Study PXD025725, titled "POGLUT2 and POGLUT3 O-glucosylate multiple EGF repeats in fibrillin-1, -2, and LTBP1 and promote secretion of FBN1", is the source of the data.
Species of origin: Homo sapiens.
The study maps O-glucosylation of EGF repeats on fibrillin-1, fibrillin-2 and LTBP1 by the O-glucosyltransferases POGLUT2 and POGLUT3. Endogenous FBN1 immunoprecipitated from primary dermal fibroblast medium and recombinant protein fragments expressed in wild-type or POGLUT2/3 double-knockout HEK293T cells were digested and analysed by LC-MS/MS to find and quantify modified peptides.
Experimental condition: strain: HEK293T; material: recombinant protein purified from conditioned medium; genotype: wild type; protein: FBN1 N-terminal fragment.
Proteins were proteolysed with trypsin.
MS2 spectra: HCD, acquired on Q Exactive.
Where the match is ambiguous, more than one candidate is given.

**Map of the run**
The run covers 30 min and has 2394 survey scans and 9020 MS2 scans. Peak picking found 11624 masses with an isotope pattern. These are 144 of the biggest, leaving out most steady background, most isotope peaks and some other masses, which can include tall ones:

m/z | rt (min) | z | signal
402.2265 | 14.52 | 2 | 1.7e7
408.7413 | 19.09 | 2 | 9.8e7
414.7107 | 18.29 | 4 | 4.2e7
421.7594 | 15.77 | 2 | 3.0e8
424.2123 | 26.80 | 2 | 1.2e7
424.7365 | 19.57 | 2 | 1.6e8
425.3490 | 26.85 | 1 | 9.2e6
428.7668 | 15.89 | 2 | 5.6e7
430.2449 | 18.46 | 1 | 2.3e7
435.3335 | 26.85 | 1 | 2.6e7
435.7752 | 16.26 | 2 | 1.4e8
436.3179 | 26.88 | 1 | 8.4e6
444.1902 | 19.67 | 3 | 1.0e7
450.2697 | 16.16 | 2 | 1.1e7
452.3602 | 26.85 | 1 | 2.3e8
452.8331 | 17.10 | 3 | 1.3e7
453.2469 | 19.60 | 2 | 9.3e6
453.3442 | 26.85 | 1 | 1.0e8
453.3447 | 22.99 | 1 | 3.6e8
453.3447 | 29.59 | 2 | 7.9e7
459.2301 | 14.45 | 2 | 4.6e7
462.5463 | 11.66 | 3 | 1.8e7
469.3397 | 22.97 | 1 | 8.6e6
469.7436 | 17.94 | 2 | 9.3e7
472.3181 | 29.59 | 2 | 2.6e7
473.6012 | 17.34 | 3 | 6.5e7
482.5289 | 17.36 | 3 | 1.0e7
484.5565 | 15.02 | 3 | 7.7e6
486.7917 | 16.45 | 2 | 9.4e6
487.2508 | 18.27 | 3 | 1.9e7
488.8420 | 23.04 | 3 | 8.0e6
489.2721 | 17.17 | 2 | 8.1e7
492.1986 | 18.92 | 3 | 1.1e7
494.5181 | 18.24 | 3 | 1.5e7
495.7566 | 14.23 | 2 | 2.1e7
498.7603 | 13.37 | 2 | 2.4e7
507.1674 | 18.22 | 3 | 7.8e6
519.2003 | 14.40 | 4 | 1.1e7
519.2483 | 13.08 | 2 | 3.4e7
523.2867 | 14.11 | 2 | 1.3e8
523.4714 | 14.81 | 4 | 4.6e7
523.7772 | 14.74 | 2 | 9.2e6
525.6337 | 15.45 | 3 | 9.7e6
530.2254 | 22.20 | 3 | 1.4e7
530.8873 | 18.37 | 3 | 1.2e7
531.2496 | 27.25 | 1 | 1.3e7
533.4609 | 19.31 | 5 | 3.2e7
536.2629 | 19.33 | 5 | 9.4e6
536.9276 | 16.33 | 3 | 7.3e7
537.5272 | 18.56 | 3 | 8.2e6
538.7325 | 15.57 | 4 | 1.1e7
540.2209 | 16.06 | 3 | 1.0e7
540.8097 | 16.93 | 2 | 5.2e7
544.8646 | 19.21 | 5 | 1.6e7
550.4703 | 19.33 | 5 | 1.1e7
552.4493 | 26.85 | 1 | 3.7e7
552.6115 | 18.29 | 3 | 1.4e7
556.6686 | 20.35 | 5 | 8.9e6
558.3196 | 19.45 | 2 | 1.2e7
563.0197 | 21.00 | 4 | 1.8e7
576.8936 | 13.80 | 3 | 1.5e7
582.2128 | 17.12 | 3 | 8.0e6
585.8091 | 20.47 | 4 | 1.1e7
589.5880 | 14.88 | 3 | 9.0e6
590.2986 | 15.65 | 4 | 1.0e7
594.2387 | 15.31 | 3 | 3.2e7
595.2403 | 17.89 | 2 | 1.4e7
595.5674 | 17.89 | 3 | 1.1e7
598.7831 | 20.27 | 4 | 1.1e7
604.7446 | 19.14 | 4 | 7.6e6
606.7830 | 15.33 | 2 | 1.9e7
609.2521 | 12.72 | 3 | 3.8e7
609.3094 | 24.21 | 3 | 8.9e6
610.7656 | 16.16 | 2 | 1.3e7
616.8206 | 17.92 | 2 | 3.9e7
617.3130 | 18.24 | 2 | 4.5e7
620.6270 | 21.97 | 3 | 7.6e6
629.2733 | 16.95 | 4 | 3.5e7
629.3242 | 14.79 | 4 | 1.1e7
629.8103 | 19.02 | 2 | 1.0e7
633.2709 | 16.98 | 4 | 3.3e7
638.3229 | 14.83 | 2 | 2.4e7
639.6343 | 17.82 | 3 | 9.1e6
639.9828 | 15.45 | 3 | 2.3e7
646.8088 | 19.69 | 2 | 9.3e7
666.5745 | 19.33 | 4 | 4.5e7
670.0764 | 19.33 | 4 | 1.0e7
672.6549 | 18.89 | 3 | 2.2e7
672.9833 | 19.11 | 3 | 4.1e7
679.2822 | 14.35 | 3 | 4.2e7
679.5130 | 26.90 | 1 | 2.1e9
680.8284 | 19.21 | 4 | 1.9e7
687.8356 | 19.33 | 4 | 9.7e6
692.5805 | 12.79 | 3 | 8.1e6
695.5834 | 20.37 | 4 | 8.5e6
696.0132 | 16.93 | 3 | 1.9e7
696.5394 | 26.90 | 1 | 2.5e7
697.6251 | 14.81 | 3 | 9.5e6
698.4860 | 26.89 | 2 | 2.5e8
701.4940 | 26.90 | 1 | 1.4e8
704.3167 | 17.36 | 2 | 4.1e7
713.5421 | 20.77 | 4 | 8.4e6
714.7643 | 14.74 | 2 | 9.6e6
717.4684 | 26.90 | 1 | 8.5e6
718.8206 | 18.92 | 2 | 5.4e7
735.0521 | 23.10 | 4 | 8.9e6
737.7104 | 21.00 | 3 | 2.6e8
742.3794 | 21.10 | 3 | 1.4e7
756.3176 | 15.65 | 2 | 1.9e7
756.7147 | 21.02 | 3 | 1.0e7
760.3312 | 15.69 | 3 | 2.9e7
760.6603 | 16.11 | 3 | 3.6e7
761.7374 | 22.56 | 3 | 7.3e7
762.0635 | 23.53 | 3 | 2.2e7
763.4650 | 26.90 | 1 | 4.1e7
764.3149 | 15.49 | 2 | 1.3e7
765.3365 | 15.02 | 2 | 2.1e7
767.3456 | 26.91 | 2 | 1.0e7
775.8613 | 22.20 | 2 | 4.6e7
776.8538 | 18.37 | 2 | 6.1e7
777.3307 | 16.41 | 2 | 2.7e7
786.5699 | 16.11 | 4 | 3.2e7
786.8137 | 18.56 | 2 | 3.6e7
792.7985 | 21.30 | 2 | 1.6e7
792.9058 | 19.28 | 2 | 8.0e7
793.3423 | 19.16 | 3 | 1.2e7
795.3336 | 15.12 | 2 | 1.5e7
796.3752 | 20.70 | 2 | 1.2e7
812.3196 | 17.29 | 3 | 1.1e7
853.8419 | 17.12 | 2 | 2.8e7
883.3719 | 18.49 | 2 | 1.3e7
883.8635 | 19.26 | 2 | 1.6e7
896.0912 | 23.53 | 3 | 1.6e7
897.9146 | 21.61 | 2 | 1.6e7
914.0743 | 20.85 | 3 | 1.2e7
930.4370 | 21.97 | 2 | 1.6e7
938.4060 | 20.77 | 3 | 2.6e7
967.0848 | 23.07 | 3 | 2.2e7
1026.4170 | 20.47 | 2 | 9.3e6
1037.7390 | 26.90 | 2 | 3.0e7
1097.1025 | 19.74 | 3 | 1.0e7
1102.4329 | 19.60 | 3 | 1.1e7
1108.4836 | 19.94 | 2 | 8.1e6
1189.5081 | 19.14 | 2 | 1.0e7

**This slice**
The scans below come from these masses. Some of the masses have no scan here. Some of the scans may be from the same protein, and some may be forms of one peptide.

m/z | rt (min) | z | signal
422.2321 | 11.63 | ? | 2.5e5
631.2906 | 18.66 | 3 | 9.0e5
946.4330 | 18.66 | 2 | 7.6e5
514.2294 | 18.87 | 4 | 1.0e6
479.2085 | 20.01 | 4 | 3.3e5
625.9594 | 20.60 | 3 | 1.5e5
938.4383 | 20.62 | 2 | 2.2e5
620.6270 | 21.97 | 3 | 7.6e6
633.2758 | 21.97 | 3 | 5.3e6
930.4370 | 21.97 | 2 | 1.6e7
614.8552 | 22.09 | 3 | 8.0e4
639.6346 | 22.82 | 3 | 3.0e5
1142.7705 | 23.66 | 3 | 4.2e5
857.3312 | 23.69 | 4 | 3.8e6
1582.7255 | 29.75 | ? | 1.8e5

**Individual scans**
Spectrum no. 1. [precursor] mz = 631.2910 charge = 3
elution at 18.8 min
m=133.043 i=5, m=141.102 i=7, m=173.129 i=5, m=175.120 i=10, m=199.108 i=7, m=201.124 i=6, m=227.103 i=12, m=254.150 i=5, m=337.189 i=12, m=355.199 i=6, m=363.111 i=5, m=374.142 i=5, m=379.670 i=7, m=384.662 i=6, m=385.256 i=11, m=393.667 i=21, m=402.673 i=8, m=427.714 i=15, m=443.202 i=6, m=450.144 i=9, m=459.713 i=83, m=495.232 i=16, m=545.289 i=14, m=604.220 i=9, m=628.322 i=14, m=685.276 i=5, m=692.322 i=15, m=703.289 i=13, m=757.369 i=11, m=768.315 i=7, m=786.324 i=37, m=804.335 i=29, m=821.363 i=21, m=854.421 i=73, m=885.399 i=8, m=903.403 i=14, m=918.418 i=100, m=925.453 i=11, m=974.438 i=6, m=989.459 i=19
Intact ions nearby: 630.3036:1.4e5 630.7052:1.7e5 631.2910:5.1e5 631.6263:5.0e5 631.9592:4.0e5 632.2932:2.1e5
Fragment matches: a1 = 133.043 | internal VT-CO = 173.129 | y1 = 175.120 | internal PE-CO = 199.108 | internal VT = 201.124 | internal PE = 227.103 | internal PGV = 254.150 | internal PGVT = 355.199 | b2 = 363.111 | y3 = 385.256 | y6-NH3^2+ = 402.673 | y7-CH4SO^2+ = 427.714 | b3 = 450.144 | y7^2+ = 459.713 | y8^2+ = 495.232 | y4 = 545.289 | b5 = 604.220 | y5-CH4SO = 628.322 | b6-H2O = 685.276 | y5 = 692.322 | b6 = 703.289 | y6-CH4SO = 757.369 | b7-H2O = 786.324 | b7 = 804.335 | y6 = 821.363 | y7-CH4SO = 854.421 | b8-H2O = 885.399 | b8 = 903.403 | y7 = 918.418 | y8-CH4SO = 925.453 | b9 = 974.438 | y8 = 989.459
Peptide call: C[+57.0215]W[+15.9949]SPGVTVAPEM[+15.9949]C[+57.0215]PIR (confidence 90%)
Source protein: Fibrillin-1 (FBN1, P35555)

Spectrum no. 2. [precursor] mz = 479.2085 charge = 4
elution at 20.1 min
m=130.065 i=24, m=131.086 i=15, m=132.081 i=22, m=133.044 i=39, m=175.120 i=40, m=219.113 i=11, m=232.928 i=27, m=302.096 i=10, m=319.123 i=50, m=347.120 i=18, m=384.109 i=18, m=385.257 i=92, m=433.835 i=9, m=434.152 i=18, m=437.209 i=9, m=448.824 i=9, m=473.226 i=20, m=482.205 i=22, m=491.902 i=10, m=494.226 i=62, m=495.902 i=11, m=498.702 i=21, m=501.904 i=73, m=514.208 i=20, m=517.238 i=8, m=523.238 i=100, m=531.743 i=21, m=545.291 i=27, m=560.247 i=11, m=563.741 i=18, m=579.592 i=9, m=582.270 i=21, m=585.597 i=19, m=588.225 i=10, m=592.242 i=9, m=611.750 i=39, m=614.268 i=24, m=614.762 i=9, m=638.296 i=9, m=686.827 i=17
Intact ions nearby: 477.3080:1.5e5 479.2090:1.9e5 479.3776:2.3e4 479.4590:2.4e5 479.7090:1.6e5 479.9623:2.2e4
Compared with scan 1, the neutral mass is about 21.95 Da heavier. Recurring here: scan 1's y1, y3 and y4.
Fragment matches: a1 = 133.044 | y1 = 175.120 | a2 = 319.123 | b2 = 347.120 | y3 = 385.257 | b3 = 434.152 | y8-CH4SO^2+ = 482.205 | y8^2+ = 514.208 | y9-CH4SO^2+ = 531.743 | y4 = 545.291 | y9^2+ = 563.741 | y10-CH4SO^2+ = 582.270 | b5 = 588.225 | y10^2+ = 614.268
Peptide call: C[+57.0215]WSPGVTVAPEM[+15.9949]C[+57.0215]PIR with a calcium ion in place of two protons (+37.947 Da) (unlocalised) (confidence 85%); else C[+57.0215]WSPGVTVAP[+15.9949]EMC[+57.0215]PIR with a calcium ion in place of two protons (+37.947 Da) (unlocalised) (confidence 5%)
The peaks do not settle the modification site.
Source protein: Fibrillin-1 (FBN1, P35555)

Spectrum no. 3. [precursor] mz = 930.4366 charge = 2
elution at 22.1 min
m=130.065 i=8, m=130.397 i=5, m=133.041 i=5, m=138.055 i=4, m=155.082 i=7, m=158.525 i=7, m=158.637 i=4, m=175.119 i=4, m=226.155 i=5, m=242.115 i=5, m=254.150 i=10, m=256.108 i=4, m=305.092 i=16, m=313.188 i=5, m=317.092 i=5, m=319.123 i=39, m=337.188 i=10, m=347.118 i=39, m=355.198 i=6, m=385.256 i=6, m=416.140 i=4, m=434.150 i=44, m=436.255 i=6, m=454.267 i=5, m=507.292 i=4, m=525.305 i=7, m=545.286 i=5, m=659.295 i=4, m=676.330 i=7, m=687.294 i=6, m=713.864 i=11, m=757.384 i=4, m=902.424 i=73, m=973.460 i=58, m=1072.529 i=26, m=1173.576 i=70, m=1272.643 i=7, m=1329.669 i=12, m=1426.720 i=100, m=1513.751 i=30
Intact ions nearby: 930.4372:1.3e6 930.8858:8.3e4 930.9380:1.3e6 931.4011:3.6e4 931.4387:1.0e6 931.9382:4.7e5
Against scan 1, this peptide measures about 31.99 Da lighter. Recurring here: scan 1's y1, y3 and y4.
Fragment matches: a1 = 133.041 | internal PG = 155.082 | y1 = 175.119 | internal SPG = 242.115 | internal PGV = 254.150 | a2 = 319.123 | b2 = 347.118 | internal PGVT = 355.198 | y3 = 385.256 | b3-H2O = 416.140 | b3 = 434.150 | internal PGVTV = 454.267 | internal PGVTVA = 525.305 | y4 = 545.286 | y5-NH3 = 659.295 | y5 = 676.330 | b6 = 687.294 | y13^2+ = 713.864 | y14^2+ = 757.384 | y7 = 902.424 | y8 = 973.460 | y9 = 1072.529 | y10 = 1173.576 | y11 = 1272.643 | y12 = 1329.669 | y13 = 1426.720 | y14 = 1513.751
Peptide call: C[+57.0215]WSPGVTVAPEMC[+57.0215]PIR (confidence 99%)
Source protein: Fibrillin-1 (FBN1, P35555)

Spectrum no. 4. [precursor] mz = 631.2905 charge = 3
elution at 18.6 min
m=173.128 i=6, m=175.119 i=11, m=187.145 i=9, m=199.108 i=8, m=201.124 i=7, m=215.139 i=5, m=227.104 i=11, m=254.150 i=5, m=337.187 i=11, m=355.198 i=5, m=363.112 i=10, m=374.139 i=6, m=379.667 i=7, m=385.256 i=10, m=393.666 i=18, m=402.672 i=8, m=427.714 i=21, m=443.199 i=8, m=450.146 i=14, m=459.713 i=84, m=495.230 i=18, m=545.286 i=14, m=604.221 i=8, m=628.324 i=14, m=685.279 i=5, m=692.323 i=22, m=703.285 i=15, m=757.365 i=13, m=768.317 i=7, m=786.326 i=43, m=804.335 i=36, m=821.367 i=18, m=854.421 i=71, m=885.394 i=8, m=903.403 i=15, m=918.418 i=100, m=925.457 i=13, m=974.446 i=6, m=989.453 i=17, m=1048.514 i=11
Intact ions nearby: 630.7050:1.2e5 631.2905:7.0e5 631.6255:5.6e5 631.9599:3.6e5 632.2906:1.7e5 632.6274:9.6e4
The same precursor as scan 1 and at about the same time. Recurring here: scan 1's y3, y4, y5, y6, y7, y7^2+, y8 and y8^2+.
Fragment matches: internal VT-CO = 173.128 | y1 = 175.119 | internal PE-CO = 199.108 | internal VT = 201.124 | internal PE = 227.104 | internal PGV = 254.150 | internal PGVT = 355.198 | b2 = 363.112 | internal PEM[+15.9949] = 374.139 | y3 = 385.256 | y6-NH3^2+ = 402.672 | y7-CH4SO^2+ = 427.714 | b3 = 450.146 | y7^2+ = 459.713 | y8^2+ = 495.230 | y4 = 545.286 | b5 = 604.221 | y5-CH4SO = 628.324 | b6-H2O = 685.279 | y5 = 692.323 | b6 = 703.285 | y6-CH4SO = 757.365 | b7-H2O = 786.326 | b7 = 804.335 | y6 = 821.367 | y7-CH4SO = 854.421 | b8-H2O = 885.394 | b8 = 903.403 | y7 = 918.418 | y8-CH4SO = 925.457 | b9 = 974.446 | y8 = 989.453
Peptide call: C[+57.0215]W[+15.9949]SPGVTVAPEM[+15.9949]C[+57.0215]PIR (confidence 85%)
Source protein: Fibrillin-1 (FBN1, P35555)

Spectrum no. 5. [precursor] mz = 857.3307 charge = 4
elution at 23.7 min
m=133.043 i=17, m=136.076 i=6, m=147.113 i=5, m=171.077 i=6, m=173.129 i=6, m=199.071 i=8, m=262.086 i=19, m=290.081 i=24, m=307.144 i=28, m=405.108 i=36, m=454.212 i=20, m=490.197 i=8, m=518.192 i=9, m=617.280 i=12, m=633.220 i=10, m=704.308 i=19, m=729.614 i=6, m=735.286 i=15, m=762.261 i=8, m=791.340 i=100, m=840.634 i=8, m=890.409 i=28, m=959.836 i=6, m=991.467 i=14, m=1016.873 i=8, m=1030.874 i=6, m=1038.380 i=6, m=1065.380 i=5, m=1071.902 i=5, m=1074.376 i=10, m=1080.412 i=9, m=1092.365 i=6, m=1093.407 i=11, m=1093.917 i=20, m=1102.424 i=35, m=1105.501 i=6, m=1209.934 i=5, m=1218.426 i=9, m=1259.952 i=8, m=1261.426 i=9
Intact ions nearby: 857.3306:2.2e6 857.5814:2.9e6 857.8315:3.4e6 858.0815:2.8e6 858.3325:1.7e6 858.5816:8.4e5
Fragment matches: a1 = 133.043 | imm Y = 136.076 | y1 = 147.113 | a2 = 262.086 | b2 = 290.081 | y2 = 307.144 | b3 = 405.108 | y3 = 454.212 | a4 = 490.197 | b4 = 518.192 | y4 = 617.280 | b5 = 633.220 | y5 = 704.308 | b6 = 762.261 | y6 = 791.340 | y7 = 890.409 | y16-H2O^2+ = 959.836 | y17-NH3^2+ = 1016.873 | b9-H2O = 1092.365 | y19-NH3^2+ = 1093.917 | y19^2+ = 1102.424 | y9 = 1105.501
Peptide call: C[+57.0215]EDIDEC[+57.0215]STIPGIC[+57.0215]EGGEC[+57.0215]TNTVSSYFC[+57.0215]K with a calcium ion in place of two protons (+37.947 Da) (unlocalised) (confidence 90%)
Source protein: Fibrillin-1 (FBN1, P35555)

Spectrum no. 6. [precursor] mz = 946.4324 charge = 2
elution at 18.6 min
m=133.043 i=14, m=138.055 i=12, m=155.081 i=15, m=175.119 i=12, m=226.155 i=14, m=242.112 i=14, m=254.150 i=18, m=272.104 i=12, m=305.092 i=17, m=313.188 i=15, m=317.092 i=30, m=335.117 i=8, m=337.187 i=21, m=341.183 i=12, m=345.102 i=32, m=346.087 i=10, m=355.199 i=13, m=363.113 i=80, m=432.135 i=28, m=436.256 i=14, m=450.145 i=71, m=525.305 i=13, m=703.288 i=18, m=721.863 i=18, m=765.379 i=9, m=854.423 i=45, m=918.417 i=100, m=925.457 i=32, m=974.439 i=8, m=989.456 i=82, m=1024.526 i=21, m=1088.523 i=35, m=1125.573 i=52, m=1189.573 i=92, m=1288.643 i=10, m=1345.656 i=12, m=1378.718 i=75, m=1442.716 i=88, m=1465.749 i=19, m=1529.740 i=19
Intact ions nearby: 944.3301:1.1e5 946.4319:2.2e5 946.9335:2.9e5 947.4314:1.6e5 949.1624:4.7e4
The same neutral mass as scan 4, in a different charge state and at about the same time. Shared peaks include that scan's b2, b3, b6, b9, y1, y7 and y8.
Fragment matches: a1 = 133.043 | internal PG = 155.081 | y1 = 175.119 | internal SPG = 242.112 | internal PGV = 254.150 | a2 = 335.117 | internal SPGV = 341.183 | b2-H2O = 345.102 | internal PGVT = 355.199 | b2 = 363.113 | b3-H2O = 432.135 | b3 = 450.145 | internal PGVTVA = 525.305 | b6 = 703.288 | y13^2+ = 721.863 | y14^2+ = 765.379 | y7-CH4SO = 854.423 | y7 = 918.417 | y8-CH4SO = 925.457 | b9 = 974.439 | y8 = 989.456 | y9-CH4SO = 1024.526 | y9 = 1088.523 | y10-CH4SO = 1125.573 | y10 = 1189.573 | y11 = 1288.643 | y12 = 1345.656 | y13-CH4SO = 1378.718 | y13 = 1442.716 | y14-CH4SO = 1465.749 | y14 = 1529.740
Peptide call: C[+57.0215]W[+15.9949]SPGVTVAPEM[+15.9949]C[+57.0215]PIR (confidence 75%); else C[+57.0215]W[+15.9949]SPGVTVAPEMC[+57.0215]P[+15.9949]IR (confidence 5%); else C[+57.0215]W[+15.9949]SPGVTVAP[+15.9949]EMC[+57.0215]PIR (confidence 5%)
The peaks do not settle the modification site.
Source protein: Fibrillin-1 (FBN1, P35555)

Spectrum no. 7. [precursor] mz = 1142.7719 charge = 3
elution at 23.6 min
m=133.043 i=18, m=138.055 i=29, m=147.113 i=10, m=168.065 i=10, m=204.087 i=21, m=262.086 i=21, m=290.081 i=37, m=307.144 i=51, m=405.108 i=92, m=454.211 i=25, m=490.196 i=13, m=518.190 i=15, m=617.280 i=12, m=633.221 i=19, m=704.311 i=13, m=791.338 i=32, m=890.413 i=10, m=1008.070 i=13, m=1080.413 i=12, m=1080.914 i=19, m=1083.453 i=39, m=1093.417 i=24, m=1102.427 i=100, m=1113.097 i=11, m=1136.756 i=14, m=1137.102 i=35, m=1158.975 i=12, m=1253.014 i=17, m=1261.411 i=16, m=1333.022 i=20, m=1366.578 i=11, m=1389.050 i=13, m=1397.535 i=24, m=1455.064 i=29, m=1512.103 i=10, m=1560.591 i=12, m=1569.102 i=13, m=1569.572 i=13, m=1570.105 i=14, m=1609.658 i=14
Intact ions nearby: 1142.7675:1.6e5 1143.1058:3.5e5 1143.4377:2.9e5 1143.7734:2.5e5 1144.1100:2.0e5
Same neutral mass as scan 5, in a different charge state and at about the same time. The peaks in common include that scan's y1, y2, y3, y4, y5, y6, y7 and y19^2+.
Fragment matches: a1 = 133.043 | y1 = 147.113 | a2 = 262.086 | b2 = 290.081 | y2 = 307.144 | b3 = 405.108 | y3 = 454.211 | a4 = 490.196 | b4 = 518.190 | y4 = 617.280 | b5 = 633.221 | y5 = 704.311 | y6 = 791.338 | y7 = 890.413 | y26^3+ = 1008.070 | y19-H2O^2+ = 1093.417 | y19^2+ = 1102.427 | prec-H2O^3+ = 1136.756 | prec-NH3^3+ = 1137.102 | y20^2+ = 1158.975 | y22^2+ = 1253.014 | y23^2+ = 1333.022 | y11 = 1366.578 | y24-NH3^2+ = 1389.050 | y24^2+ = 1397.535 | y25^2+ = 1455.064 | y27-NH3^2+ = 1560.591 | y27^2+ = 1569.102 | y14 = 1609.658
Peptide call: C[+57.0215]EDIDEC[+57.0215]STIPGIC[+57.0215]EGGEC[+57.0215]TNTVSSYFC[+57.0215]K + a calcium ion in place of two protons (+37.947 Da) (site open) (confidence 90%)
Source protein: Fibrillin-1 (FBN1, P35555)

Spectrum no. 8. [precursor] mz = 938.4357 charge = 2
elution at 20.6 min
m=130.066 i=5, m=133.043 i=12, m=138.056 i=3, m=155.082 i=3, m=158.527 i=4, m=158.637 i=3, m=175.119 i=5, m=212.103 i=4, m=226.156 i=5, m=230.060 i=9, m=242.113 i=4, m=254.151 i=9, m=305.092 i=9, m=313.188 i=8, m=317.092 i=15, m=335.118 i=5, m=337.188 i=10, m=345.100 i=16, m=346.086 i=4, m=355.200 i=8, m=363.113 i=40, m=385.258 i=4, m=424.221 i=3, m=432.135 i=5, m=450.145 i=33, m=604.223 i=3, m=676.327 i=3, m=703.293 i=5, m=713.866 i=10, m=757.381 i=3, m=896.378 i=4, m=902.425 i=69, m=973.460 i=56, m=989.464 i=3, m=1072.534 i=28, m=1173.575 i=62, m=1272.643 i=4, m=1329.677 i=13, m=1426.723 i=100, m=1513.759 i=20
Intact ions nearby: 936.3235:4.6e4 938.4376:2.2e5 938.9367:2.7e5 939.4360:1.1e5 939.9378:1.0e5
Compared with scan 4, this peptide measures about 15.99 Da lighter. The peaks in common include scan 4's b2, b3, b5, b6, y1 and y3. Moved by the same mass: scan 4's y5 to 676.327, y7 to 902.425, y8 to 973.460.
Fragment matches: a1 = 133.043 | internal PG = 155.082 | y1 = 175.119 | internal SPG = 242.113 | internal PGV = 254.151 | a2 = 335.118 | b2-H2O = 345.100 | internal PGVT = 355.200 | b2 = 363.113 | y3 = 385.258 | b3-H2O = 432.135 | b3 = 450.145 | b5 = 604.223 | y5 = 676.327 | b6 = 703.293 | y13^2+ = 713.866 | y14^2+ = 757.381 | y7 = 902.425 | y8 = 973.460 | y9 = 1072.534 | y10 = 1173.575 | y11 = 1272.643 | y12 = 1329.677 | y13 = 1426.723 | y14 = 1513.759
Peptide call: C[+57.0215]W[+15.9949]SPGVTVAPEMC[+57.0215]PIR (confidence 90%)
Source protein: Fibrillin-1 (FBN1, P35555)

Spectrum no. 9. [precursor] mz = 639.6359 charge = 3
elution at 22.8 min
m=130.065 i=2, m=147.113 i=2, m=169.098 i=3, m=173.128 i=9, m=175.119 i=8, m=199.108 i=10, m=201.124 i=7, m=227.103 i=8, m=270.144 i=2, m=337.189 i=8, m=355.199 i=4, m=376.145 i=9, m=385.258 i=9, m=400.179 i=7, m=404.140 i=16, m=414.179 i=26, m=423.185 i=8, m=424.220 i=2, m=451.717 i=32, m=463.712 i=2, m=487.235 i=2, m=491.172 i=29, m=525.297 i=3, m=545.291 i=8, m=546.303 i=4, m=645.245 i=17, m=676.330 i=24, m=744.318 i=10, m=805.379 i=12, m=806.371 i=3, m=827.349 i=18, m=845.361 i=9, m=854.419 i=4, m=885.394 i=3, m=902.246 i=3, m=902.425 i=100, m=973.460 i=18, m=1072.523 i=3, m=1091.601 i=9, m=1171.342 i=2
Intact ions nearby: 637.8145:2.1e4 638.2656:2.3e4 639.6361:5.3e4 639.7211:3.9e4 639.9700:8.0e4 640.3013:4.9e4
Compared with scan 3, the neutral mass is about 57.03 Da heavier. Recurring here: that scan's y1, y3, y4, y5, y7, y8 and y9. Shifted by that mass: that scan's b2 to 404.140, b3 to 491.172, b6 to 744.318.
Fragment matches: internal AP = 169.098 | internal VT-CO = 173.128 | y1 = 175.119 | internal PE-CO = 199.108 | internal VT = 201.124 | internal PE = 227.103 | internal PGVT = 355.199 | a2 = 376.145 | y3 = 385.258 | b2 = 404.140 | y7^2+ = 451.717 | y8^2+ = 487.235 | b3 = 491.172 | y4 = 545.291 | b5 = 645.245 | y5 = 676.330 | b6 = 744.318 | y6 = 805.379 | b7-H2O = 827.349 | b7 = 845.361 | y7-NH3 = 885.394 | y7 = 902.425 | y8 = 973.460 | y9 = 1072.523
Peptide call: [+57.0215]-C[+57.0215]WSPGVTVAPEMC[+57.0215]PIR (confidence 75%)
Source protein: Fibrillin-1 (FBN1, P35555), if the peptide is right

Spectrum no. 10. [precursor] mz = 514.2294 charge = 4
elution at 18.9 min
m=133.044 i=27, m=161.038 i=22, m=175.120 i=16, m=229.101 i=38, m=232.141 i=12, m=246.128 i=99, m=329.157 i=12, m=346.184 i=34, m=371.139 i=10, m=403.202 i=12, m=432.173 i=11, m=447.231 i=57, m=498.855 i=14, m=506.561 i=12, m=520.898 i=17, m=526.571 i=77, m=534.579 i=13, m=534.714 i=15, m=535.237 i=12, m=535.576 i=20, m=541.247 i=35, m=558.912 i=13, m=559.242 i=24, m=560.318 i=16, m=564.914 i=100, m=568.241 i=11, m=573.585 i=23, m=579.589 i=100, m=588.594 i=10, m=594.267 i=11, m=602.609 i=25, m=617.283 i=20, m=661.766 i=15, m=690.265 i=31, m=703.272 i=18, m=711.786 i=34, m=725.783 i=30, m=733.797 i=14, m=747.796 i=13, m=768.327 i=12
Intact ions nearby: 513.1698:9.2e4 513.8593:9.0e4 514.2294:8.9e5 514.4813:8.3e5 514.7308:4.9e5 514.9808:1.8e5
Fragment matches: a1 = 133.044 | y1 = 175.120 | y2 = 232.141 | a2 = 246.128 | y3-NH3 = 329.157 | y3 = 346.184 | y4 = 447.231 | y5 = 560.318 | y15^3+ = 594.267 | b11-H2O^2+ = 703.272 | b12^2+ = 747.796
Peptide call: C[+57.0215]IDVRPGYC[+57.0215]YTALTNGR with a calcium ion in place of two protons (+37.947 Da) (unlocalised) (confidence 40%)
Source protein: Fibrillin-1 (FBN1, P35555), if the peptide is right

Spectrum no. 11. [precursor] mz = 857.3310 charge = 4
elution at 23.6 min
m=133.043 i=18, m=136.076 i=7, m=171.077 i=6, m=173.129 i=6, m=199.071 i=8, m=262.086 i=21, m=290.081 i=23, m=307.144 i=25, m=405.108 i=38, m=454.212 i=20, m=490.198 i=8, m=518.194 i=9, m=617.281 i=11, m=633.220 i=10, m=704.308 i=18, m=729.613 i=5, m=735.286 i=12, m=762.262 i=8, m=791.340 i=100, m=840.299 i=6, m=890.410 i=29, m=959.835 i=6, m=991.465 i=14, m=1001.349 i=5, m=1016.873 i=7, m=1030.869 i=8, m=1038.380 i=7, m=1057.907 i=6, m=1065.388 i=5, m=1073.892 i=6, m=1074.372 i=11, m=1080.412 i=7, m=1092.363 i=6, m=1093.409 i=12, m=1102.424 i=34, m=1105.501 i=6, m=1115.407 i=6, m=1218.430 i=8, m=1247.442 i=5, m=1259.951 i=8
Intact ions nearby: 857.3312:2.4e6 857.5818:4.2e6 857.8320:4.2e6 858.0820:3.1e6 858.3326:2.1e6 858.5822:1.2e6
Same neutral mass as scan 7, in a different charge state and at about the same time. Shared peaks include scan 7's b5, y2, y3, y4, y5, y6, y7 and y19^2+.
Fragment matches: a1 = 133.043 | imm Y = 136.076 | a2 = 262.086 | b2 = 290.081 | y2 = 307.144 | b3 = 405.108 | y3 = 454.212 | a4 = 490.198 | b4 = 518.194 | y4 = 617.281 | b5 = 633.220 | y5 = 704.308 | b6 = 762.262 | y6 = 791.340 | y7 = 890.410 | y16-H2O^2+ = 959.835 | y8 = 991.465 | y17-NH3^2+ = 1016.873 | b9-H2O = 1092.363 | y19^2+ = 1102.424 | y9 = 1105.501
Peptide call: C[+57.0215]EDIDEC[+57.0215]STIPGIC[+57.0215]EGGEC[+57.0215]TNTVSSYFC[+57.0215]K with a calcium ion in place of two protons (+37.947 Da) (unlocalised) (confidence 90%)
Source protein: Fibrillin-1 (FBN1, P35555)

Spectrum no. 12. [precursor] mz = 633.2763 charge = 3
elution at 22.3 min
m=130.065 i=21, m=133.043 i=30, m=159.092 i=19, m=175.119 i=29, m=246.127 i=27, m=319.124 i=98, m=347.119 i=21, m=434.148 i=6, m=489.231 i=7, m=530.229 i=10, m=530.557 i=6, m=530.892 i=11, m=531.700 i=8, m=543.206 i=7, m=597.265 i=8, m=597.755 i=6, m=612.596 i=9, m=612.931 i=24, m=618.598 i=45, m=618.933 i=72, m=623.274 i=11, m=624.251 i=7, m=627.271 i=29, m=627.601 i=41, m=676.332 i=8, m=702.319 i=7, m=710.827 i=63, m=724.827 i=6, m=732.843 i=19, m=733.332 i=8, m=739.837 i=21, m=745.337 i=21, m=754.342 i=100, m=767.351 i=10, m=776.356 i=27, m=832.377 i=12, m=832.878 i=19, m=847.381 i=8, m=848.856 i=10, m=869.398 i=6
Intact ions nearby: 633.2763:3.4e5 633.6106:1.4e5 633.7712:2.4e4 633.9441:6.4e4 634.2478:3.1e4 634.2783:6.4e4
Fragment matches: a1 = 133.043 | imm W = 159.092 | y1 = 175.119 | a2 = 319.124 | b2 = 347.119 | b3 = 434.148 | y10-H2O^2+ = 597.265 | y10-NH3^2+ = 597.755 | prec-H2O^3+ = 627.271 | prec-NH3^3+ = 627.601 | y5 = 676.332 | y13^2+ = 732.843 | y14-H2O^2+ = 767.351 | y14^2+ = 776.356 | y15^2+ = 869.398
Peptide call: C[+57.0215]WSPGVTVAPEMC[+57.0215]PIR and a calcium ion in place of two protons (+37.947 Da), position not fixed by the fragments (confidence 40%)
Source protein: Fibrillin-1 (FBN1, P35555), if the peptide is right

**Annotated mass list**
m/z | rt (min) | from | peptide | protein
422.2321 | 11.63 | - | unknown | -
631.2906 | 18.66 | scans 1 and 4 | C[+57.0215]W[+15.9949]SPGVTVAPEM[+15.9949]C[+57.0215]PIR | FBN1
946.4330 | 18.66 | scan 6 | C[+57.0215]W[+15.9949]SPGVTVAPEM[+15.9949]C[+57.0215]PIR (site uncertain) | FBN1
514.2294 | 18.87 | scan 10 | C[+57.0215]IDVRPGYC[+57.0215]YTALTNGR with a calcium ion in place of two protons (+37.947 Da) (unlocalised) (only a guess) | FBN1, if the peptide is right
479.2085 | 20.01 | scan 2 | C[+57.0215]WSPGVTVAPEM[+15.9949]C[+57.0215]PIR + a calcium ion in place of two protons (+37.947 Da) (site open) (site uncertain) | FBN1
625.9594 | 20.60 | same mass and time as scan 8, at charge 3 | C[+57.0215]W[+15.9949]SPGVTVAPEMC[+57.0215]PIR | FBN1
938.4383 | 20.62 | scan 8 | C[+57.0215]W[+15.9949]SPGVTVAPEMC[+57.0215]PIR | FBN1
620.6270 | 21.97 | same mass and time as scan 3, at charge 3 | C[+57.0215]WSPGVTVAPEMC[+57.0215]PIR | FBN1
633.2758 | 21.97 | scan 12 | C[+57.0215]WSPGVTVAPEMC[+57.0215]PIR, carrying a calcium ion in place of two protons (+37.947 Da) at an undetermined site (only a guess) | FBN1, if the peptide is right
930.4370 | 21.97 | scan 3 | C[+57.0215]WSPGVTVAPEMC[+57.0215]PIR | FBN1
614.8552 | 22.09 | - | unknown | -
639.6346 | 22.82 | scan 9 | [+57.0215]-C[+57.0215]WSPGVTVAPEMC[+57.0215]PIR (uncertain) | FBN1, if the peptide is right
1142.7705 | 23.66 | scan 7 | C[+57.0215]EDIDEC[+57.0215]STIPGIC[+57.0215]EGGEC[+57.0215]TNTVSSYFC[+57.0215]K with a calcium ion in place of two protons (+37.947 Da); the site is not settled | FBN1
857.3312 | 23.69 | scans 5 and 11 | C[+57.0215]EDIDEC[+57.0215]STIPGIC[+57.0215]EGGEC[+57.0215]TNTVSSYFC[+57.0215]K plus a calcium ion in place of two protons (+37.947 Da), site not determined | FBN1
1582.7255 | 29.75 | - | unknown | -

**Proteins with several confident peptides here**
- Scans 1, 2, 3, 4, 5, 6, 7, 8 and 11: 2 peptides of Fibrillin-1 (FBN1, P35555). These scans cover residues 286-314 and 365-380 of its 2871 residues. Scans 9, 10 and 12 may belong here too.